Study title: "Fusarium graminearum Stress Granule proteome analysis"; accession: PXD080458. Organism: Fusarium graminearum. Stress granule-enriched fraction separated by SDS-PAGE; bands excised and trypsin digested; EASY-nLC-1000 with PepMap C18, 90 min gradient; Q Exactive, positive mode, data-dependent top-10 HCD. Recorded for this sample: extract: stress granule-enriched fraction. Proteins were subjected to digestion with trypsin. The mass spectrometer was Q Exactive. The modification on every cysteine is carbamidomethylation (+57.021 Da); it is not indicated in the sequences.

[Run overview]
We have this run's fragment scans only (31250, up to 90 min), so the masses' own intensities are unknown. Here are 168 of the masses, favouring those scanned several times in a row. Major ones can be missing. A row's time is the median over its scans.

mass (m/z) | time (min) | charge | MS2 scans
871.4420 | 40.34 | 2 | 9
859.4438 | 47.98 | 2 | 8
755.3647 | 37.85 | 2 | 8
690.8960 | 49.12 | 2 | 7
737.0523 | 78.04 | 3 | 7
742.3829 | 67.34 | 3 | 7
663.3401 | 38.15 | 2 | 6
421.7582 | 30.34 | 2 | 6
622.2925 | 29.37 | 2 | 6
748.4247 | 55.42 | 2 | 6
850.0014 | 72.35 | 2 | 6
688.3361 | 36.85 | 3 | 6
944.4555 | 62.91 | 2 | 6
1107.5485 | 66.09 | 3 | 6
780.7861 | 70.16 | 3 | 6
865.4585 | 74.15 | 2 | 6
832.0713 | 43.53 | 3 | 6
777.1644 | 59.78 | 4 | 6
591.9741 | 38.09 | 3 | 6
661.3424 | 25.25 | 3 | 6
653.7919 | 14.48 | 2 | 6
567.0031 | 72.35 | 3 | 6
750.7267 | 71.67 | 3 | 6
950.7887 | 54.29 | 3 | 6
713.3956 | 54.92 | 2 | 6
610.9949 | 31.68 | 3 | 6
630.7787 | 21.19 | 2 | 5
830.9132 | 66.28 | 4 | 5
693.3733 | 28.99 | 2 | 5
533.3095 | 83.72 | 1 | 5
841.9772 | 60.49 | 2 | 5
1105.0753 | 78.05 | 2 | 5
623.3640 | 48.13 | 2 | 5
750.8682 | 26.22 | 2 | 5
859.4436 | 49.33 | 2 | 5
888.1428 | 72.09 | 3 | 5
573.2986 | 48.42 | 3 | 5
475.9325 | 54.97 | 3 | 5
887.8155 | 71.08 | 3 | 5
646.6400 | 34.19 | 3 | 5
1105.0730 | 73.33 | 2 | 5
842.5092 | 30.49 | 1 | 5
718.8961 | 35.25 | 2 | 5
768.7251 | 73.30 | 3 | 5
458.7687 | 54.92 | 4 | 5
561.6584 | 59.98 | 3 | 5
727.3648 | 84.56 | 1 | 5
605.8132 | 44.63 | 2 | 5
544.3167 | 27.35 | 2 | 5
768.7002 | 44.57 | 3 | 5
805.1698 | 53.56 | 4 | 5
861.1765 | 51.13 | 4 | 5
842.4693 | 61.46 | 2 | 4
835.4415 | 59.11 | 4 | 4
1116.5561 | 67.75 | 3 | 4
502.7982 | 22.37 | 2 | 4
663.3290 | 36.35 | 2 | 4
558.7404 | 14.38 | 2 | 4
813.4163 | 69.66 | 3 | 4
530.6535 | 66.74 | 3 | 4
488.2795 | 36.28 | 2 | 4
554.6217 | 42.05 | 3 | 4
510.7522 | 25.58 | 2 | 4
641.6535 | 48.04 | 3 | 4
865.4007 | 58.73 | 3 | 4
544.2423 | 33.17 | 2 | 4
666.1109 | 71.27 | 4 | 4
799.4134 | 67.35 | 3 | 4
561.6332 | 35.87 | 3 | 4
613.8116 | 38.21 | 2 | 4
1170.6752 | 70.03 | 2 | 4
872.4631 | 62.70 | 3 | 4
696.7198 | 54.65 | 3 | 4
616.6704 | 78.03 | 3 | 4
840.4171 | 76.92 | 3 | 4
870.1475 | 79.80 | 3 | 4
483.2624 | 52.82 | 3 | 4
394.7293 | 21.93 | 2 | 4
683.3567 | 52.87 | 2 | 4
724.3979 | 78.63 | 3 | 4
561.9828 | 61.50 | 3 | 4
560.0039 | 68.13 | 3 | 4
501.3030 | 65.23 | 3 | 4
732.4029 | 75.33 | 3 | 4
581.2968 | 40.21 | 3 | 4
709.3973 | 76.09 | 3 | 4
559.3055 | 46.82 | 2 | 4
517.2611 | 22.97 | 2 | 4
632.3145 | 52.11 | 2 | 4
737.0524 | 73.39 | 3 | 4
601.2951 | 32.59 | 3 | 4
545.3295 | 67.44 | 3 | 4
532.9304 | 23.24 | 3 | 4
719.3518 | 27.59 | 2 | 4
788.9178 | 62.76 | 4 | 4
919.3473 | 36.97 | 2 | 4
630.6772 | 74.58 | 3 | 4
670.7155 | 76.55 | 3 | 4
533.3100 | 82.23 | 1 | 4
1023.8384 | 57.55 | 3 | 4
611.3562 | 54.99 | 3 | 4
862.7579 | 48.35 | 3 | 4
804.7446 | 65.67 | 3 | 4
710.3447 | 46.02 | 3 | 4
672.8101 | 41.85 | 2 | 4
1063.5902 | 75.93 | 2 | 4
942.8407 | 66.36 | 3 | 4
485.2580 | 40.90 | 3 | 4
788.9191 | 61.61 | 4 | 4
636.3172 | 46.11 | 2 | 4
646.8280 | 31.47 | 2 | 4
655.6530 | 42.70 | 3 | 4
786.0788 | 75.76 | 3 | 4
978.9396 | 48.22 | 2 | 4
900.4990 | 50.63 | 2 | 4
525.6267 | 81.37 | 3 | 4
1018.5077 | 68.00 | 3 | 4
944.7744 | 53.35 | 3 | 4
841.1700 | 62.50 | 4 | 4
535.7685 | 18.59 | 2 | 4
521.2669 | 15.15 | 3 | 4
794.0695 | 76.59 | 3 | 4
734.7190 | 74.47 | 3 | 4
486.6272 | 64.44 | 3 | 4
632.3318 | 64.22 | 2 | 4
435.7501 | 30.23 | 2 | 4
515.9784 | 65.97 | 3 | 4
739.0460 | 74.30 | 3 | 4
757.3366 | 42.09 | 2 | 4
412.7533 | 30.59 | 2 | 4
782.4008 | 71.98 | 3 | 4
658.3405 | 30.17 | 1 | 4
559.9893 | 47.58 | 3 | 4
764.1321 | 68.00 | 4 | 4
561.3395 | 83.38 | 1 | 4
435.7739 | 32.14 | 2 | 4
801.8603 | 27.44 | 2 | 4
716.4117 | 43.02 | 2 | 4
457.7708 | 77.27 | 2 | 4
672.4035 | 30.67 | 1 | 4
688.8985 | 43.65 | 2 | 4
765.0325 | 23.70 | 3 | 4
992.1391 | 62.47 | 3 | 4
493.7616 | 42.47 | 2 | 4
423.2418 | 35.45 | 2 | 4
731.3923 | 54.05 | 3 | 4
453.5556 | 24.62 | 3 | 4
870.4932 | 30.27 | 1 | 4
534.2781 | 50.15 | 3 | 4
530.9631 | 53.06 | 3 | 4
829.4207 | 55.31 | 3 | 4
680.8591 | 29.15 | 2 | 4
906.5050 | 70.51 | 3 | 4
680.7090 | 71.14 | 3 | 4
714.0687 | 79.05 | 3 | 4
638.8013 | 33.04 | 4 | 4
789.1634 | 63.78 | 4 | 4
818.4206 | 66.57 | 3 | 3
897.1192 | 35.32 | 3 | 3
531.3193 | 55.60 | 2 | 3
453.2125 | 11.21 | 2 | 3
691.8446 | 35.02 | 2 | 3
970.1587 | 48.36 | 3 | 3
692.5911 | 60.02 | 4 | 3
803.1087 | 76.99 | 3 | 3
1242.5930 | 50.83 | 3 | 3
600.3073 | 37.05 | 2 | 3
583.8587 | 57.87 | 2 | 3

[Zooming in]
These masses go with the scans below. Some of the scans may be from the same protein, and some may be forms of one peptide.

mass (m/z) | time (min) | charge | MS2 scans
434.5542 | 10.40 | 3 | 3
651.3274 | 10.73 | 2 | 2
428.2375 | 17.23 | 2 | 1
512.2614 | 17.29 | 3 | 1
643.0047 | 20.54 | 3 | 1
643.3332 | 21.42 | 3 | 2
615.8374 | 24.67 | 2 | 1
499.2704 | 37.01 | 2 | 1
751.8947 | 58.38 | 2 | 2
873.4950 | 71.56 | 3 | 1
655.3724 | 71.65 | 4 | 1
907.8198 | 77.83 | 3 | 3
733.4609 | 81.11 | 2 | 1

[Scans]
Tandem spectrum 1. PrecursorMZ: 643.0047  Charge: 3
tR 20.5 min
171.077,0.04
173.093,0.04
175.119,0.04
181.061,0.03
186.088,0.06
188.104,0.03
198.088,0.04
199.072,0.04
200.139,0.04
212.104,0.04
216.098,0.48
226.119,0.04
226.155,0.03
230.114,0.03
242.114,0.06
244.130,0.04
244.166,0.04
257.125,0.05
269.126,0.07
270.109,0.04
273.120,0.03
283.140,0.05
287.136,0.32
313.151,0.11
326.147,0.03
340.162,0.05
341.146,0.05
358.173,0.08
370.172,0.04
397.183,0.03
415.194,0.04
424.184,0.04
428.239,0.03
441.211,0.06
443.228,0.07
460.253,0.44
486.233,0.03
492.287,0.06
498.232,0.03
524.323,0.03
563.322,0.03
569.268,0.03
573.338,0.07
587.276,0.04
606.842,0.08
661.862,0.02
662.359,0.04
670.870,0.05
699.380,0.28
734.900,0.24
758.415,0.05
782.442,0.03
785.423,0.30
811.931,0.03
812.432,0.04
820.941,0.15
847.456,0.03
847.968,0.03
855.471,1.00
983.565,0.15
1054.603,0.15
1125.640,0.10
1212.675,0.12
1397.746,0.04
Top candidate: TNAATAGQSAAKPNAIPSTR (0.99)
From: non-specific serine/threonine protein kinase (FUG_LOCUS55333, A0A2H3G1G2, Gibberella zeae)
Annotation: internal AT = 173.09, y1 = 175.12, internal NA = 186.09, a2 = 188.10, b2-H2O = 198.09, b2-NH3 = 199.07, internal AK = 200.14, internal PN = 212.10, b2 = 216.10, internal AAT-H2O = 226.12, internal KP = 226.16, internal TAG = 230.11, internal AAT = 244.13, internal NAA = 257.13, b3-H2O = 269.13, b3-NH3 = 270.11, internal GQS = 273.12, internal PNA = 283.14, b3 = 287.14, b4-H2O = 340.16, b4-NH3 = 341.15, b4 = 358.17, y8^2+ = 428.24, b5-H2O = 441.21, y4-NH3 = 443.23, y4 = 460.25, y9^2+ = 492.29, y11^2+ = 563.32, b7-H2O = 569.27, y5 = 573.34, b7 = 587.28, y12^2+ = 606.84, y13-H2O^2+ = 661.86, y13-NH3^2+ = 662.36, y13^2+ = 670.87, y14^2+ = 699.38, y15^2+ = 734.90, y7 = 758.42, y16^2+ = 785.42, y17-H2O^2+ = 811.93, y17-NH3^2+ = 812.43, y17^2+ = 820.94, y18-H2O^2+ = 847.46, y8 = 855.47, y9 = 983.57, y10 = 1054.60, y11 = 1125.64, y12 = 1212.68, y14 = 1397.75

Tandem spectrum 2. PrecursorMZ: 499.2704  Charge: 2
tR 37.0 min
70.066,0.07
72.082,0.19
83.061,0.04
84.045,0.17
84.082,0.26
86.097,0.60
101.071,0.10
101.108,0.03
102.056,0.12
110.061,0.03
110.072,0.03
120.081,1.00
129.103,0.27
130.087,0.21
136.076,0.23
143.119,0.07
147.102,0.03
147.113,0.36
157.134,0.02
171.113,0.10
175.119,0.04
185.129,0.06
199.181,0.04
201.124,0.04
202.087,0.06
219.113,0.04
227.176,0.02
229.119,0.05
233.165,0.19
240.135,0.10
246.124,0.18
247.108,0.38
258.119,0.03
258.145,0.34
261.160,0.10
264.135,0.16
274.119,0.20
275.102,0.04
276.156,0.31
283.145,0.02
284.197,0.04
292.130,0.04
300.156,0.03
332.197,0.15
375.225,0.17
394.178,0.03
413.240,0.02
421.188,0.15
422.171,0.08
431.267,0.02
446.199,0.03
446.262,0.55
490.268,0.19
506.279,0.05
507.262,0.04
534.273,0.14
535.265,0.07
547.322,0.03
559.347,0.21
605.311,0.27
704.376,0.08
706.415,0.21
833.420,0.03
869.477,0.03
Top candidate: QYFIAVEK (0.99)
From: ATP-dependent RNA helicase FAL1 (FAL1, Q4IAA0, Gibberella zeae)
Annotation: Imm-V = 72.08, Imm-E-H2O = 84.05, Imm-K-NH3 = 84.08, Imm-L/I = 86.10, a1 = 101.07, Imm-K = 101.11, Imm-E = 102.06, Imm-F = 120.08, y1-H2O = 129.10, y1-NH3 = 130.09, Imm-Y = 136.08, internal AV-CO = 143.12, y1 = 147.11, internal IA-CO = 157.13, internal AV = 171.11, internal IA = 185.13, internal VE-CO = 201.12, internal VE = 229.12, internal FI-CO = 233.17, y2-H2O = 258.15, internal FI = 261.16, a2 = 264.14, b2-H2O = 274.12, b2-NH3 = 275.10, y2 = 276.16, internal IAV = 284.20, b2 = 292.13, internal AVE = 300.16, internal FIA = 332.20, y3 = 375.23, internal IAVE = 413.24, b3-H2O = 421.19, b3-NH3 = 422.17, internal FIAV = 431.27, y4 = 446.26, prec-H2O^2+ = 490.27, b4-H2O = 534.27, y5 = 559.35, b5-H2O = 605.31, b6-H2O = 704.38, y6 = 706.42, b7-H2O = 833.42, y7 = 869.48

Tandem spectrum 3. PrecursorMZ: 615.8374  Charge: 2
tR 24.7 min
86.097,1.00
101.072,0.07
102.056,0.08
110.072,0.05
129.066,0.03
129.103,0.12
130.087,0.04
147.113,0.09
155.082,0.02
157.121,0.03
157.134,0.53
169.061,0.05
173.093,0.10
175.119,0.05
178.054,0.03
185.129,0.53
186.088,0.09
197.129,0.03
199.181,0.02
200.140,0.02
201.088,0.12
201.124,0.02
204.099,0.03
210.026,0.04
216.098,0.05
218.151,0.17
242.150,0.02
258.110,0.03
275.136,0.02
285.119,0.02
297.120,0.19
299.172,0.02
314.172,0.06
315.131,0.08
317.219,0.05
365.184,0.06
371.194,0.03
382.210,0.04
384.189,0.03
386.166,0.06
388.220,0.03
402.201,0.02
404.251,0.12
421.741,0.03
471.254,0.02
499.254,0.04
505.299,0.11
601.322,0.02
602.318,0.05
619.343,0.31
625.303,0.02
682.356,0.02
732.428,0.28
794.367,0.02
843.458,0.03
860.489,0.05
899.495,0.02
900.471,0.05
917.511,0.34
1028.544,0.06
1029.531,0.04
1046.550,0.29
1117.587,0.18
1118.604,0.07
Top candidate: IAEGQINTSVAK (0.99)
From: Phospholipid/glycerol acyltransferase domain-containing protein (FUG_LOCUS511816, A0A2H3H8C1, Gibberella zeae)
Annotation: Imm-L/I = 86.10, Imm-Q = 101.07, Imm-E = 102.06, y1-H2O = 129.10, y1-NH3 = 130.09, y1 = 147.11, a2 = 157.13, internal AE-CO = 173.09, b2 = 185.13, internal GQ = 186.09, y2-H2O = 200.14, internal AE = 201.09, y2-NH3 = 201.12, internal NT = 216.10, y2 = 218.15, internal QI = 242.15, internal AEG = 258.11, internal EGQ-H2O = 297.12, internal GQI = 299.17, b3 = 314.17, internal EGQ = 315.13, y3 = 317.22, b4 = 371.19, internal AEGQ = 386.17, internal NTSV = 402.20, y4 = 404.25, y8-H2O^2+ = 421.74, a5 = 471.25, b5 = 499.25, y5 = 505.30, y6-NH3 = 602.32, y6 = 619.34, y7 = 732.43, y8-NH3 = 843.46, y8 = 860.49, y9-H2O = 899.50, y9 = 917.51, y10-H2O = 1028.54, y10-NH3 = 1029.53, y10 = 1046.55, y11 = 1117.59

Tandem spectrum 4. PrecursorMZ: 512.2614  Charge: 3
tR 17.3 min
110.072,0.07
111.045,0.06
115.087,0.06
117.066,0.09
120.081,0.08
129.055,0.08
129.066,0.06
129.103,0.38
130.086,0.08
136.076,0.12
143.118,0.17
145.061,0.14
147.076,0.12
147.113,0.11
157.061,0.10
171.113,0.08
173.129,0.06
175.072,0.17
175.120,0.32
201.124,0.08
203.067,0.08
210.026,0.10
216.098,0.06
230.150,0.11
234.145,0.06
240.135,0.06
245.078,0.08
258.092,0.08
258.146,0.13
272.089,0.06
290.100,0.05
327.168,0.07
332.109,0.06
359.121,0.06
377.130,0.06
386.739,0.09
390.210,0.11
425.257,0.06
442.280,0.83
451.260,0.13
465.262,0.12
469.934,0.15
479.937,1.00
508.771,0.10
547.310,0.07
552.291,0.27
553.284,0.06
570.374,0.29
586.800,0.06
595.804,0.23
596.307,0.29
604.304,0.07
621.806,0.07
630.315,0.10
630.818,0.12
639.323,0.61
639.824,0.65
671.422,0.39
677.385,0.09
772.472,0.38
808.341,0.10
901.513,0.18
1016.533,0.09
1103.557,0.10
Top candidate: SGISSSDETTKPAVR (0.99)
From: Mmc1 C-terminal domain-containing protein (MDCFG202_LOCUS273946, A0A4U9FB26, Gibberella zeae)
Annotation: a2 = 117.07, internal GI-CO = 143.12, b2 = 145.06, internal SS-CO = 147.08, internal SS-H2O = 157.06, internal GI = 171.11, internal IS-CO = 173.13, internal SS = 175.07, y1 = 175.12, internal IS = 201.12, internal SD = 203.07, a3 = 230.15, b3-H2O = 240.14, internal DE = 245.08, b3 = 258.15, internal SSD-H2O = 272.09, internal SSD = 290.10, b4-H2O = 327.17, internal SDE = 332.11, internal SSSD = 377.13, y7^2+ = 386.74, y4-NH3 = 425.26, y4 = 442.28, y8^2+ = 451.26, y9^2+ = 508.77, y10^2+ = 552.29, y5 = 570.37, y11-H2O^2+ = 586.80, y11^2+ = 595.80, y11^2+ M+1 = 596.31, y12-H2O^2+ = 630.32, y12-H2O^2+ M+1 = 630.82, y12^2+ = 639.32, y12^2+ M+1 = 639.82, y6 = 671.42, y7 = 772.47, y8 = 901.51, y9 = 1016.53

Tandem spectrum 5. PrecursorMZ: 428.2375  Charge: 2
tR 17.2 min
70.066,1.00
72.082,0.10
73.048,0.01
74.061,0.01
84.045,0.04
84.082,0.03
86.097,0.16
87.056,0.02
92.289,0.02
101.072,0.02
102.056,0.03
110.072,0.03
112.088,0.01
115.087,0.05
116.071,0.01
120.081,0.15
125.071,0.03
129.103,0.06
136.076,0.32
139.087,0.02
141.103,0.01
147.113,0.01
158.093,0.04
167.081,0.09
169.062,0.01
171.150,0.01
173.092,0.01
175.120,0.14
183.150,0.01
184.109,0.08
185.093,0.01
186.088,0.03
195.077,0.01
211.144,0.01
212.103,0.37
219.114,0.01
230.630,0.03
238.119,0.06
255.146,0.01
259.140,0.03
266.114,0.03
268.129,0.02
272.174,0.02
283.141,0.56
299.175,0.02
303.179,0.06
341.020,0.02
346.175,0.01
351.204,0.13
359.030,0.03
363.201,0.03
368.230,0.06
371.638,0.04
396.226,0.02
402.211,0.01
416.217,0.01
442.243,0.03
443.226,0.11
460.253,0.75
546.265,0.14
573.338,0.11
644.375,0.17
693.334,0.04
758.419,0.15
Against scan 1, this peptide measures about 1071.53 Da lighter. Shared peaks include that scan's y1, y4, y5 and y7.
Top candidate: PNAIPSTR (0.99)
From: non-specific serine/threonine protein kinase (FUG_LOCUS55333, A0A2H3G1G2, Gibberella zeae)
Annotation: Imm-P = 70.07, Imm-T = 74.06, Imm-L/I = 86.10, Imm-N = 87.06, Imm-R-NH3 = 112.09, y1-NH3 = 158.09, internal PS-H2O = 167.08, y1 = 175.12, internal IP-CO = 183.15, a2 = 184.11, internal PS = 185.09, internal NA = 186.09, b2-NH3 = 195.08, internal IP = 211.14, b2 = 212.10, y4^2+ = 230.63, a3 = 255.15, y2-NH3 = 259.14, b3-NH3 = 266.11, b3 = 283.14, internal NAI = 299.18, y3-NH3 = 346.18, y3 = 363.20, a4 = 368.23, b4 = 396.23, y4-H2O = 442.24, y4-NH3 = 443.23, y4 = 460.25, y5 = 573.34, y6 = 644.38, y7 = 758.42

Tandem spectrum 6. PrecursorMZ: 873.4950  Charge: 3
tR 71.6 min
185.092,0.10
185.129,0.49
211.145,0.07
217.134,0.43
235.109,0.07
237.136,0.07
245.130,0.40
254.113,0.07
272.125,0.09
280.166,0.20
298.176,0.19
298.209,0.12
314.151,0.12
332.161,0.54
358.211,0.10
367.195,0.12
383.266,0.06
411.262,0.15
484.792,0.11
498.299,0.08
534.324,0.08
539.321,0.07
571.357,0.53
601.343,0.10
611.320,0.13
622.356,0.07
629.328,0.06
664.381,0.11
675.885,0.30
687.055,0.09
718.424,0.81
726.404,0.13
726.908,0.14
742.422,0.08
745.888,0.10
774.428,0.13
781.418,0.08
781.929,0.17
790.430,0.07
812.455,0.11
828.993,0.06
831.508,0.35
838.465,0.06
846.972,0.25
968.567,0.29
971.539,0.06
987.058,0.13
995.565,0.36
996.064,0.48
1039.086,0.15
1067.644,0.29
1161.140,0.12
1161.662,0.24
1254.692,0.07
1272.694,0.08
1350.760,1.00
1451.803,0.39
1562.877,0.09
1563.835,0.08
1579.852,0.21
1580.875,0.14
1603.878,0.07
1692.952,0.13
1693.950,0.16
Top candidate: AILPFSPSILQTPADVHIFPVSIR (0.99)
From: Phospholipid/glycerol acyltransferase domain-containing protein (FUG_LOCUS511816, A0A2H3H8C1, Gibberella zeae)
Annotation: internal SP = 185.09, b2 = 185.13, internal LP = 211.15, internal PF-CO = 217.13, internal FS = 235.11, internal VH = 237.14, internal PF = 245.13, internal SPS-H2O = 254.11, internal SPS = 272.13, internal PSI-H2O = 280.17, internal PSI = 298.18, b3 = 298.21, internal PFS-H2O = 314.15, internal PFS = 332.16, y3-NH3 = 358.21, internal PSIL = 411.26, y8^2+ = 484.79, y9^2+ = 534.32, internal PSILQ = 539.32, y5 = 571.36, internal PFSPSI = 629.33, y12^2+ = 675.89, y6 = 718.42, y13^2+ = 726.40, y13^2+ M+1 = 726.91, y21^3+ = 774.43, y14-H2O^2+ = 781.42, y14-NH3^2+ = 781.93, y14^2+ = 790.43, y7 = 831.51, y15-NH3^2+ = 838.47, y15^2+ = 846.97, y8 = 968.57, y18-NH3^2+ = 987.06, y18^2+ = 995.57, y18^2+ M+1 = 996.06, y19^2+ = 1039.09, y9 = 1067.64, y21^2+ = 1161.14, y12 = 1350.76, y13 = 1451.80, y14 = 1579.85, y15 = 1692.95, y15 M+1 = 1693.95

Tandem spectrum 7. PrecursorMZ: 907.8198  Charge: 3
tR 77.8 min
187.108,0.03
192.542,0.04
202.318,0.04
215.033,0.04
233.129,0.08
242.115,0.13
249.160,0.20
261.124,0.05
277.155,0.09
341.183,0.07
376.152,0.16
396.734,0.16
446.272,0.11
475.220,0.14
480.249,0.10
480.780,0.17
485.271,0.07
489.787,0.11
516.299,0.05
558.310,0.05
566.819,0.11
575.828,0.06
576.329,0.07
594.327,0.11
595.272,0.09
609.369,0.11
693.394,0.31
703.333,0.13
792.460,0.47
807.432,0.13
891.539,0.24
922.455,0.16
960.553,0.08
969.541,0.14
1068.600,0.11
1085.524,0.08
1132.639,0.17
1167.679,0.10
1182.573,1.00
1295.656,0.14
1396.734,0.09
Top candidate: YLPPATQVVVVSATLPYDVLDMTTK (0.90)
From: ATP-dependent RNA helicase FAL1 (FAL1, Q4IAA0, Gibberella zeae)
Annotation: internal VS = 187.11, internal PY-CO = 233.13, a2 = 249.16, internal PY = 261.12, b2 = 277.16, internal PYD = 376.15, internal PYDV = 475.22, y4 = 480.25, internal PPATQV = 594.33, y5 = 595.27, internal PYDVLD = 703.33, y7 = 807.43, y8 = 922.46, b9 = 969.54, y9 = 1085.52, b11 = 1167.68, y10 = 1182.57, y11 = 1295.66

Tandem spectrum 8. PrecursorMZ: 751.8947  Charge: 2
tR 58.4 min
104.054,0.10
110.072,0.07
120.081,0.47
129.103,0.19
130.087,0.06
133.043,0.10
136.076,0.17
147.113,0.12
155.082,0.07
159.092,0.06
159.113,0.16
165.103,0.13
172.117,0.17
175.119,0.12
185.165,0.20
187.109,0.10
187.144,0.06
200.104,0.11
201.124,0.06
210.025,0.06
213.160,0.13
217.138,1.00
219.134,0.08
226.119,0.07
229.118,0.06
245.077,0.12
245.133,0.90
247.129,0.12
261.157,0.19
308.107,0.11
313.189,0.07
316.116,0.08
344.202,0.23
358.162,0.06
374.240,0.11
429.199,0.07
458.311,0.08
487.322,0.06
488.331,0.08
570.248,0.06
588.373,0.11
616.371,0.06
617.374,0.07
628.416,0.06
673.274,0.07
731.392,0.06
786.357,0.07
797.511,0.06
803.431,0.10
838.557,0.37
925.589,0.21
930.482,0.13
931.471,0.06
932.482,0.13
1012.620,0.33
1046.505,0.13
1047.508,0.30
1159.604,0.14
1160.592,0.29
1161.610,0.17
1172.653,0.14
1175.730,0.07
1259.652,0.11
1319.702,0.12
Top candidate: MLVLDEADELLNK (0.99)
From: ATP-dependent RNA helicase FAL1 (FAL1, Q4IAA0, Gibberella zeae)
Annotation: Imm-M = 104.05, y1-H2O = 129.10, y1-NH3 = 130.09, y1 = 147.11, a2 = 217.14, b2 = 245.13, y2 = 261.16, internal DEA = 316.12, b3 = 344.20, internal LDE = 358.16, y3 = 374.24, internal LDEA = 429.20, y4 = 487.32, y5 = 616.37, y6 = 731.39, y8 = 931.47, y9 = 1046.51, y10 = 1159.60

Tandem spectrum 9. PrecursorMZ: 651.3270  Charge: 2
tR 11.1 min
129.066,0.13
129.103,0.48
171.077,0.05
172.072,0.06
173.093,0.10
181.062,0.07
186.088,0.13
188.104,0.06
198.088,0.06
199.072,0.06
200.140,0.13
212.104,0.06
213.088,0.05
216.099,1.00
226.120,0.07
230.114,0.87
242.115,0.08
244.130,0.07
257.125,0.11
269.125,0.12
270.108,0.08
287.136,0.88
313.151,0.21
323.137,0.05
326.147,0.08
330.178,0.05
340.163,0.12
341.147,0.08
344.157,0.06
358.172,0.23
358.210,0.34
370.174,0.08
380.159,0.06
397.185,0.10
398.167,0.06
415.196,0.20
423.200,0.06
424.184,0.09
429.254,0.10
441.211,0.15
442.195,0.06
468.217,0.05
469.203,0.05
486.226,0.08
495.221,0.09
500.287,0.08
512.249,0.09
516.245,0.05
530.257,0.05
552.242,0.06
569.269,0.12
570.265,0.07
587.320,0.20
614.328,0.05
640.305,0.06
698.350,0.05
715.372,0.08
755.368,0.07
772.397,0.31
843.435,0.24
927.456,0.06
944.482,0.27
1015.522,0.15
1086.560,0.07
Against scan 1, the neutral mass is about 625.35 Da lighter. Recurring here: that scan's b2, b3 and b4. Shifted by that mass: that scan's y8 to 230.11 (y2 here), y9 to 358.21 (y3 here), y11 to 500.29 (y5 here), y12 to 587.32 (y6 here), y14 to 772.40 (y8 here).
Top candidate: TNAATAGQSAAKPN (0.99)
From: non-specific serine/threonine protein kinase (FUG_LOCUS55333, A0A2H3G1G2, Gibberella zeae)
Annotation: internal AG = 129.07, internal AT = 173.09, internal NA = 186.09, a2 = 188.10, b2-H2O = 198.09, b2-NH3 = 199.07, internal AK = 200.14, y2-H2O = 212.10, y2-NH3 = 213.09, b2 = 216.10, internal AAT-H2O = 226.12, y2 = 230.11, internal AAT = 244.13, internal NAA = 257.13, b3-H2O = 269.13, b3-NH3 = 270.11, b3 = 287.14, a4 = 330.18, b4-H2O = 340.16, b4-NH3 = 341.15, internal AGQS = 344.16, b4 = 358.17, y3 = 358.21, b5-H2O = 441.21, b5-NH3 = 442.20, y5 = 500.29, b6-H2O = 512.25, b6 = 530.26, b7-H2O = 569.27, y6 = 587.32, y7-NH3 = 698.35, y7 = 715.37, y8-NH3 = 755.37, y8 = 772.40, y9 = 843.44, y10-NH3 = 927.46, y10 = 944.48, y11 = 1015.52, y12 = 1086.56

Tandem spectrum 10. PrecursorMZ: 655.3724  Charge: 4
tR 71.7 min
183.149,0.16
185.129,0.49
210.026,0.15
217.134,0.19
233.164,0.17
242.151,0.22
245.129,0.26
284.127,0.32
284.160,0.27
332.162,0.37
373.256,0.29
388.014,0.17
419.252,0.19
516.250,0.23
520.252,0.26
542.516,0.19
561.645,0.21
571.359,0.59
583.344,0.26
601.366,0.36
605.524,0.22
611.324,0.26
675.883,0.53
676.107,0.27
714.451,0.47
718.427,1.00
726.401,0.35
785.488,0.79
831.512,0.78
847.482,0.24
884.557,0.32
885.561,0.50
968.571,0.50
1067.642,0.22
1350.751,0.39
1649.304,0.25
The same neutral mass as scan 6, in a different charge state and at about the same time. The peaks in common include scan 6's y5, y6, y7, y8, y9, y12, y12^2+ and y13^2+.
Top candidate: AILPFSPSILQTPADVHIFPVSIR (0.90)
From: Phospholipid/glycerol acyltransferase domain-containing protein (FUG_LOCUS511816, A0A2H3H8C1, Gibberella zeae)
Annotation: b2 = 185.13, internal PAD = 284.13, internal PVS = 284.16, internal PFS = 332.16, internal PFSPS = 516.25, internal PADVH = 520.25, y5 = 571.36, y12^2+ = 675.88, y6 = 718.43, y13^2+ = 726.40, y7 = 831.51, y8 = 968.57, y9 = 1067.64, y12 = 1350.75

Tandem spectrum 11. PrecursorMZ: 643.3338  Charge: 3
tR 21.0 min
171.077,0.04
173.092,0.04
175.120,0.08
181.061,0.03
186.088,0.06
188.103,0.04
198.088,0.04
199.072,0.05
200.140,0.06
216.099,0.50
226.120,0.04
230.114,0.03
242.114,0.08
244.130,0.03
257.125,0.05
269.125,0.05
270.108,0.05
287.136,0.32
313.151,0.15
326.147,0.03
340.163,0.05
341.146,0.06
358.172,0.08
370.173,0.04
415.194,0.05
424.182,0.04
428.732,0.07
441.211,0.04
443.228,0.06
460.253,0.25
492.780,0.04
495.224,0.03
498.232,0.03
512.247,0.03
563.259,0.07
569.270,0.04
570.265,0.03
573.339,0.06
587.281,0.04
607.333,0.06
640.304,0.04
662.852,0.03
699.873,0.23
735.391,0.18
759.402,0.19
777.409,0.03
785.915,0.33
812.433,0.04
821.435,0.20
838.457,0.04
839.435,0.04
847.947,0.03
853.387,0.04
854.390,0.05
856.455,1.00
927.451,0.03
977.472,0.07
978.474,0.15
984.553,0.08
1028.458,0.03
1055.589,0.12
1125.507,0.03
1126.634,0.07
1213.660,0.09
Relative to scan 1, this peptide measures about 0.99 Da heavier. Shared peaks include scan 1's b2, b3, b4, b7, y1, y4 and y5. Moved by the same mass, divided by the ion's charge: that scan's y7 to 759.40, y8 to 856.46, y8^2+ to 428.73, y9 to 984.55, y9^2+ to 492.78.
Top candidate: TNAATAGQSAAKPN(deam)AIPSTR (0.95)
From: non-specific serine/threonine protein kinase (FUG_LOCUS55333, A0A2H3G1G2, Gibberella zeae)
Annotation: internal AT = 173.09, y1 = 175.12, internal NA = 186.09, a2 = 188.10, b2-H2O = 198.09, b2-NH3 = 199.07, internal AK = 200.14, b2 = 216.10, internal AAT-H2O = 226.12, internal TAG = 230.11, internal AAT = 244.13, internal NAA = 257.13, b3-H2O = 269.13, b3-NH3 = 270.11, b3 = 287.14, b4-H2O = 340.16, b4-NH3 = 341.15, b4 = 358.17, y8^2+ = 428.73, b5-H2O = 441.21, y4-NH3 = 443.23, y4 = 460.25, y9^2+ = 492.78, b6-H2O = 512.25, b7-H2O = 569.27, y5 = 573.34, b7 = 587.28, y12^2+ = 607.33, y13-NH3^2+ = 662.85, y14^2+ = 699.87, y15^2+ = 735.39, y7 = 759.40, y16-NH3^2+ = 777.41, y16^2+ = 785.92, y17-H2O^2+ = 812.43, y17^2+ = 821.44, y8-NH3 = 839.44, y18-H2O^2+ = 847.95, y8 = 856.46, y9 = 984.55, y10 = 1055.59, y11 = 1126.63, y12 = 1213.66

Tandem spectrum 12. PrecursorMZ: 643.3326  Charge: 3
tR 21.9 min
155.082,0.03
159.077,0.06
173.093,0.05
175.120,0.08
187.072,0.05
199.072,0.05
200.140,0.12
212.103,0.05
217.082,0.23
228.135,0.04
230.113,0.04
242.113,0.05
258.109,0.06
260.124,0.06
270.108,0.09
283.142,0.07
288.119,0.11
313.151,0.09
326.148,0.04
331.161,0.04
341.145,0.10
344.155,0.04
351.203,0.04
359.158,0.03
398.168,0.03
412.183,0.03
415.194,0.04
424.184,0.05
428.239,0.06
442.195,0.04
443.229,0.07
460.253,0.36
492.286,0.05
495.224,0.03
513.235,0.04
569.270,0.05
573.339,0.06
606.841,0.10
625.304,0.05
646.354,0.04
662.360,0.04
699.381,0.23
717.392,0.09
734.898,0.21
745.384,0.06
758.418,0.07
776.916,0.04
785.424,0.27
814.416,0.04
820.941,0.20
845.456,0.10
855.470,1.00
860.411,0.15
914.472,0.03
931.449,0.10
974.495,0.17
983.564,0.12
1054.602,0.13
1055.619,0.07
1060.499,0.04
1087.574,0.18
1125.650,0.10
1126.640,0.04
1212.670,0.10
The same precursor as scan 11. A modification may sit on another residue here, which would move the fragments between the two sites. The peaks in common include scan 11's y1, y4 and y5.
Top candidate: TN(deam)AATAGQSAAKPNAIPSTR (0.98)
From: non-specific serine/threonine protein kinase (FUG_LOCUS55333, A0A2H3G1G2, Gibberella zeae)
Annotation: internal AT-H2O = 155.08, internal SA = 159.08, internal AT = 173.09, y1 = 175.12, internal N(deam)A = 187.07, b2-H2O = 199.07, internal AK = 200.14, internal PN = 212.10, b2 = 217.08, internal TAG = 230.11, internal N(deam)AA = 258.11, a3 = 260.12, b3-H2O = 270.11, internal PNA = 283.14, b3 = 288.12, a4 = 331.16, b4-H2O = 341.15, internal AGQS = 344.16, b4 = 359.16, y8^2+ = 428.24, b5-H2O = 442.20, y4-NH3 = 443.23, y4 = 460.25, y9^2+ = 492.29, b6-H2O = 513.24, y5 = 573.34, y12^2+ = 606.84, y13-NH3^2+ = 662.36, y14^2+ = 699.38, y15^2+ = 734.90, y7 = 758.42, y16-NH3^2+ = 776.92, y16^2+ = 785.42, y17^2+ = 820.94, y8 = 855.47, y9 = 983.56, y10 = 1054.60, y11 = 1125.65, y12 = 1212.67

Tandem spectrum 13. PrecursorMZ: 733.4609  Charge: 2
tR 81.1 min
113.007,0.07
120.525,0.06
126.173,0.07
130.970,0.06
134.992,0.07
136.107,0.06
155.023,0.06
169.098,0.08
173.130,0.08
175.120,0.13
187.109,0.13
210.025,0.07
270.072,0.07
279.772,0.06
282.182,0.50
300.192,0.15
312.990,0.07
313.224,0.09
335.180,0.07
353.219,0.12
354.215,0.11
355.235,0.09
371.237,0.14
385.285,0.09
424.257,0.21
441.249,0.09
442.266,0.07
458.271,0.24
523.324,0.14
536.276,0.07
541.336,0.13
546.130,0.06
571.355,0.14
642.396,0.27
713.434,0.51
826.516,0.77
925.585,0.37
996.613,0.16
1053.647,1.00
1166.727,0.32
Top candidate: VSLLGAVLAALSPVR (0.99)
From: Phospholipid/glycerol acyltransferase domain-containing protein (FUG_LOCUS511816, A0A2H3H8C1, Gibberella zeae)
Annotation: b2-H2O = 169.10, y1 = 175.12, b2 = 187.11, b3-H2O = 282.18, b3 = 300.19, y3-NH3 = 354.22, internal LLGA = 355.24, y3 = 371.24, y4-NH3 = 441.25, y4 = 458.27, b6-H2O = 523.32, b6 = 541.34, y5 = 571.36, y6 = 642.40, y7 = 713.43, y8 = 826.52, y9 = 925.59, y10 = 996.61, y11 = 1053.65, y12 = 1166.73

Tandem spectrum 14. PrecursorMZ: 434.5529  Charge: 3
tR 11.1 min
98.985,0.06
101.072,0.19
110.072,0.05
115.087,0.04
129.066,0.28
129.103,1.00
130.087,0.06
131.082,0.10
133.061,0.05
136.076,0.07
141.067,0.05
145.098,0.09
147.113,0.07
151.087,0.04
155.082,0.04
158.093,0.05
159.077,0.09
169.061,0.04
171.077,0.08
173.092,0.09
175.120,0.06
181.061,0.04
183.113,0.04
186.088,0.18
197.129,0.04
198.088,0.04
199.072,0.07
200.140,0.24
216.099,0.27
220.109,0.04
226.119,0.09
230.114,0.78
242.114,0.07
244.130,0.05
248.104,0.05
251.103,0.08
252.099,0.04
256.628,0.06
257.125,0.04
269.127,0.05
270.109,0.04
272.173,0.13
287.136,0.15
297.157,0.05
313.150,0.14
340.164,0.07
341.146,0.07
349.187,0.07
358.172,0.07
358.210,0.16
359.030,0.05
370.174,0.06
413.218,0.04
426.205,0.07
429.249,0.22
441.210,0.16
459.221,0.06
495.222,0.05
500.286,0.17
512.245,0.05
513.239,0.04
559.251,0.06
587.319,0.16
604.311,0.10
Same neutral mass as scan 9, in a different charge state and at about the same time. The peaks in common include scan 9's b2, b3, b4, y2, y3, y5 and y6.
Top candidate: TNAATAGQSAAKPN (0.99)
From: non-specific serine/threonine protein kinase (FUG_LOCUS55333, A0A2H3G1G2, Gibberella zeae)
Annotation: Imm-Q = 101.07, y1 = 133.06, b2-H2O = 198.09, b2-NH3 = 199.07, b2 = 216.10, internal AAT-H2O = 226.12, y2 = 230.11, internal AAT = 244.13, internal NAA = 257.13, b3-H2O = 269.13, b3-NH3 = 270.11, b3 = 287.14, b4-H2O = 340.16, b4-NH3 = 341.15, y7-H2O^2+ = 349.19, b4 = 358.17, y3 = 358.21, y9-H2O^2+ = 413.22, y4 = 429.25, b5-H2O = 441.21, b5 = 459.22, y5 = 500.29, b6-H2O = 512.25, y6 = 587.32

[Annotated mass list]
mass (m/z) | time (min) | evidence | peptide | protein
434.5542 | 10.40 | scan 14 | TNAATAGQSAAKPN | non-specific serine/threonine protein kinase (A0A2H3G1G2)
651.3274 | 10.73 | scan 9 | TNAATAGQSAAKPN | non-specific serine/threonine protein kinase (A0A2H3G1G2)
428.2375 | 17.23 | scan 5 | PNAIPSTR | non-specific serine/threonine protein kinase (A0A2H3G1G2)
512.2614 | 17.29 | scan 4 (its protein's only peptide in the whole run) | SGISSSDETTKPAVR | Mmc1 C-terminal domain-containing protein (A0A4U9FB26) (rests on one peptide)
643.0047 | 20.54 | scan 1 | TNAATAGQSAAKPNAIPSTR | non-specific serine/threonine protein kinase (A0A2H3G1G2)
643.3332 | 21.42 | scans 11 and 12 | TN(deam)AATAGQSAAKPNAIPSTR | non-specific serine/threonine protein kinase (A0A2H3G1G2)
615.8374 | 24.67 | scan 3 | IAEGQINTSVAK | Phospholipid/glycerol acyltransferase domain-containing protein (A0A2H3H8C1)
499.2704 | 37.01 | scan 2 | QYFIAVEK | FAL1
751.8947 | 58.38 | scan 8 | MLVLDEADELLNK | FAL1
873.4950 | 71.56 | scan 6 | AILPFSPSILQTPADVHIFPVSIR | Phospholipid/glycerol acyltransferase domain-containing protein (A0A2H3H8C1)
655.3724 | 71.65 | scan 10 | AILPFSPSILQTPADVHIFPVSIR | Phospholipid/glycerol acyltransferase domain-containing protein (A0A2H3H8C1)
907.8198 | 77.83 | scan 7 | YLPPATQVVVVSATLPYDVLDMTTK | FAL1
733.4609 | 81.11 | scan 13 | VSLLGAVLAALSPVR | Phospholipid/glycerol acyltransferase domain-containing protein (A0A2H3H8C1)

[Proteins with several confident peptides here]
- Scans 1, 5, 9, 11, 12 and 14: 3 peptides of non-specific serine/threonine protein kinase (FUG_LOCUS55333, A0A2H3G1G2, Gibberella zeae). These scans cover residues 325-344 of its 371 residues.
- Scans 2, 7 and 8: 3 peptides of ATP-dependent RNA helicase FAL1 (FAL1, Q4IAA0, Gibberella zeae). These scans cover residues 172-184, 196-220 and 242-249 of its 401 residues.
- Scans 3, 6, 10 and 13: 3 peptides of Phospholipid/glycerol acyltransferase domain-containing protein (FUG_LOCUS511816, A0A2H3H8C1, Gibberella zeae). These scans cover residues 141-155, 192-215 and 248-259 of its 323 residues.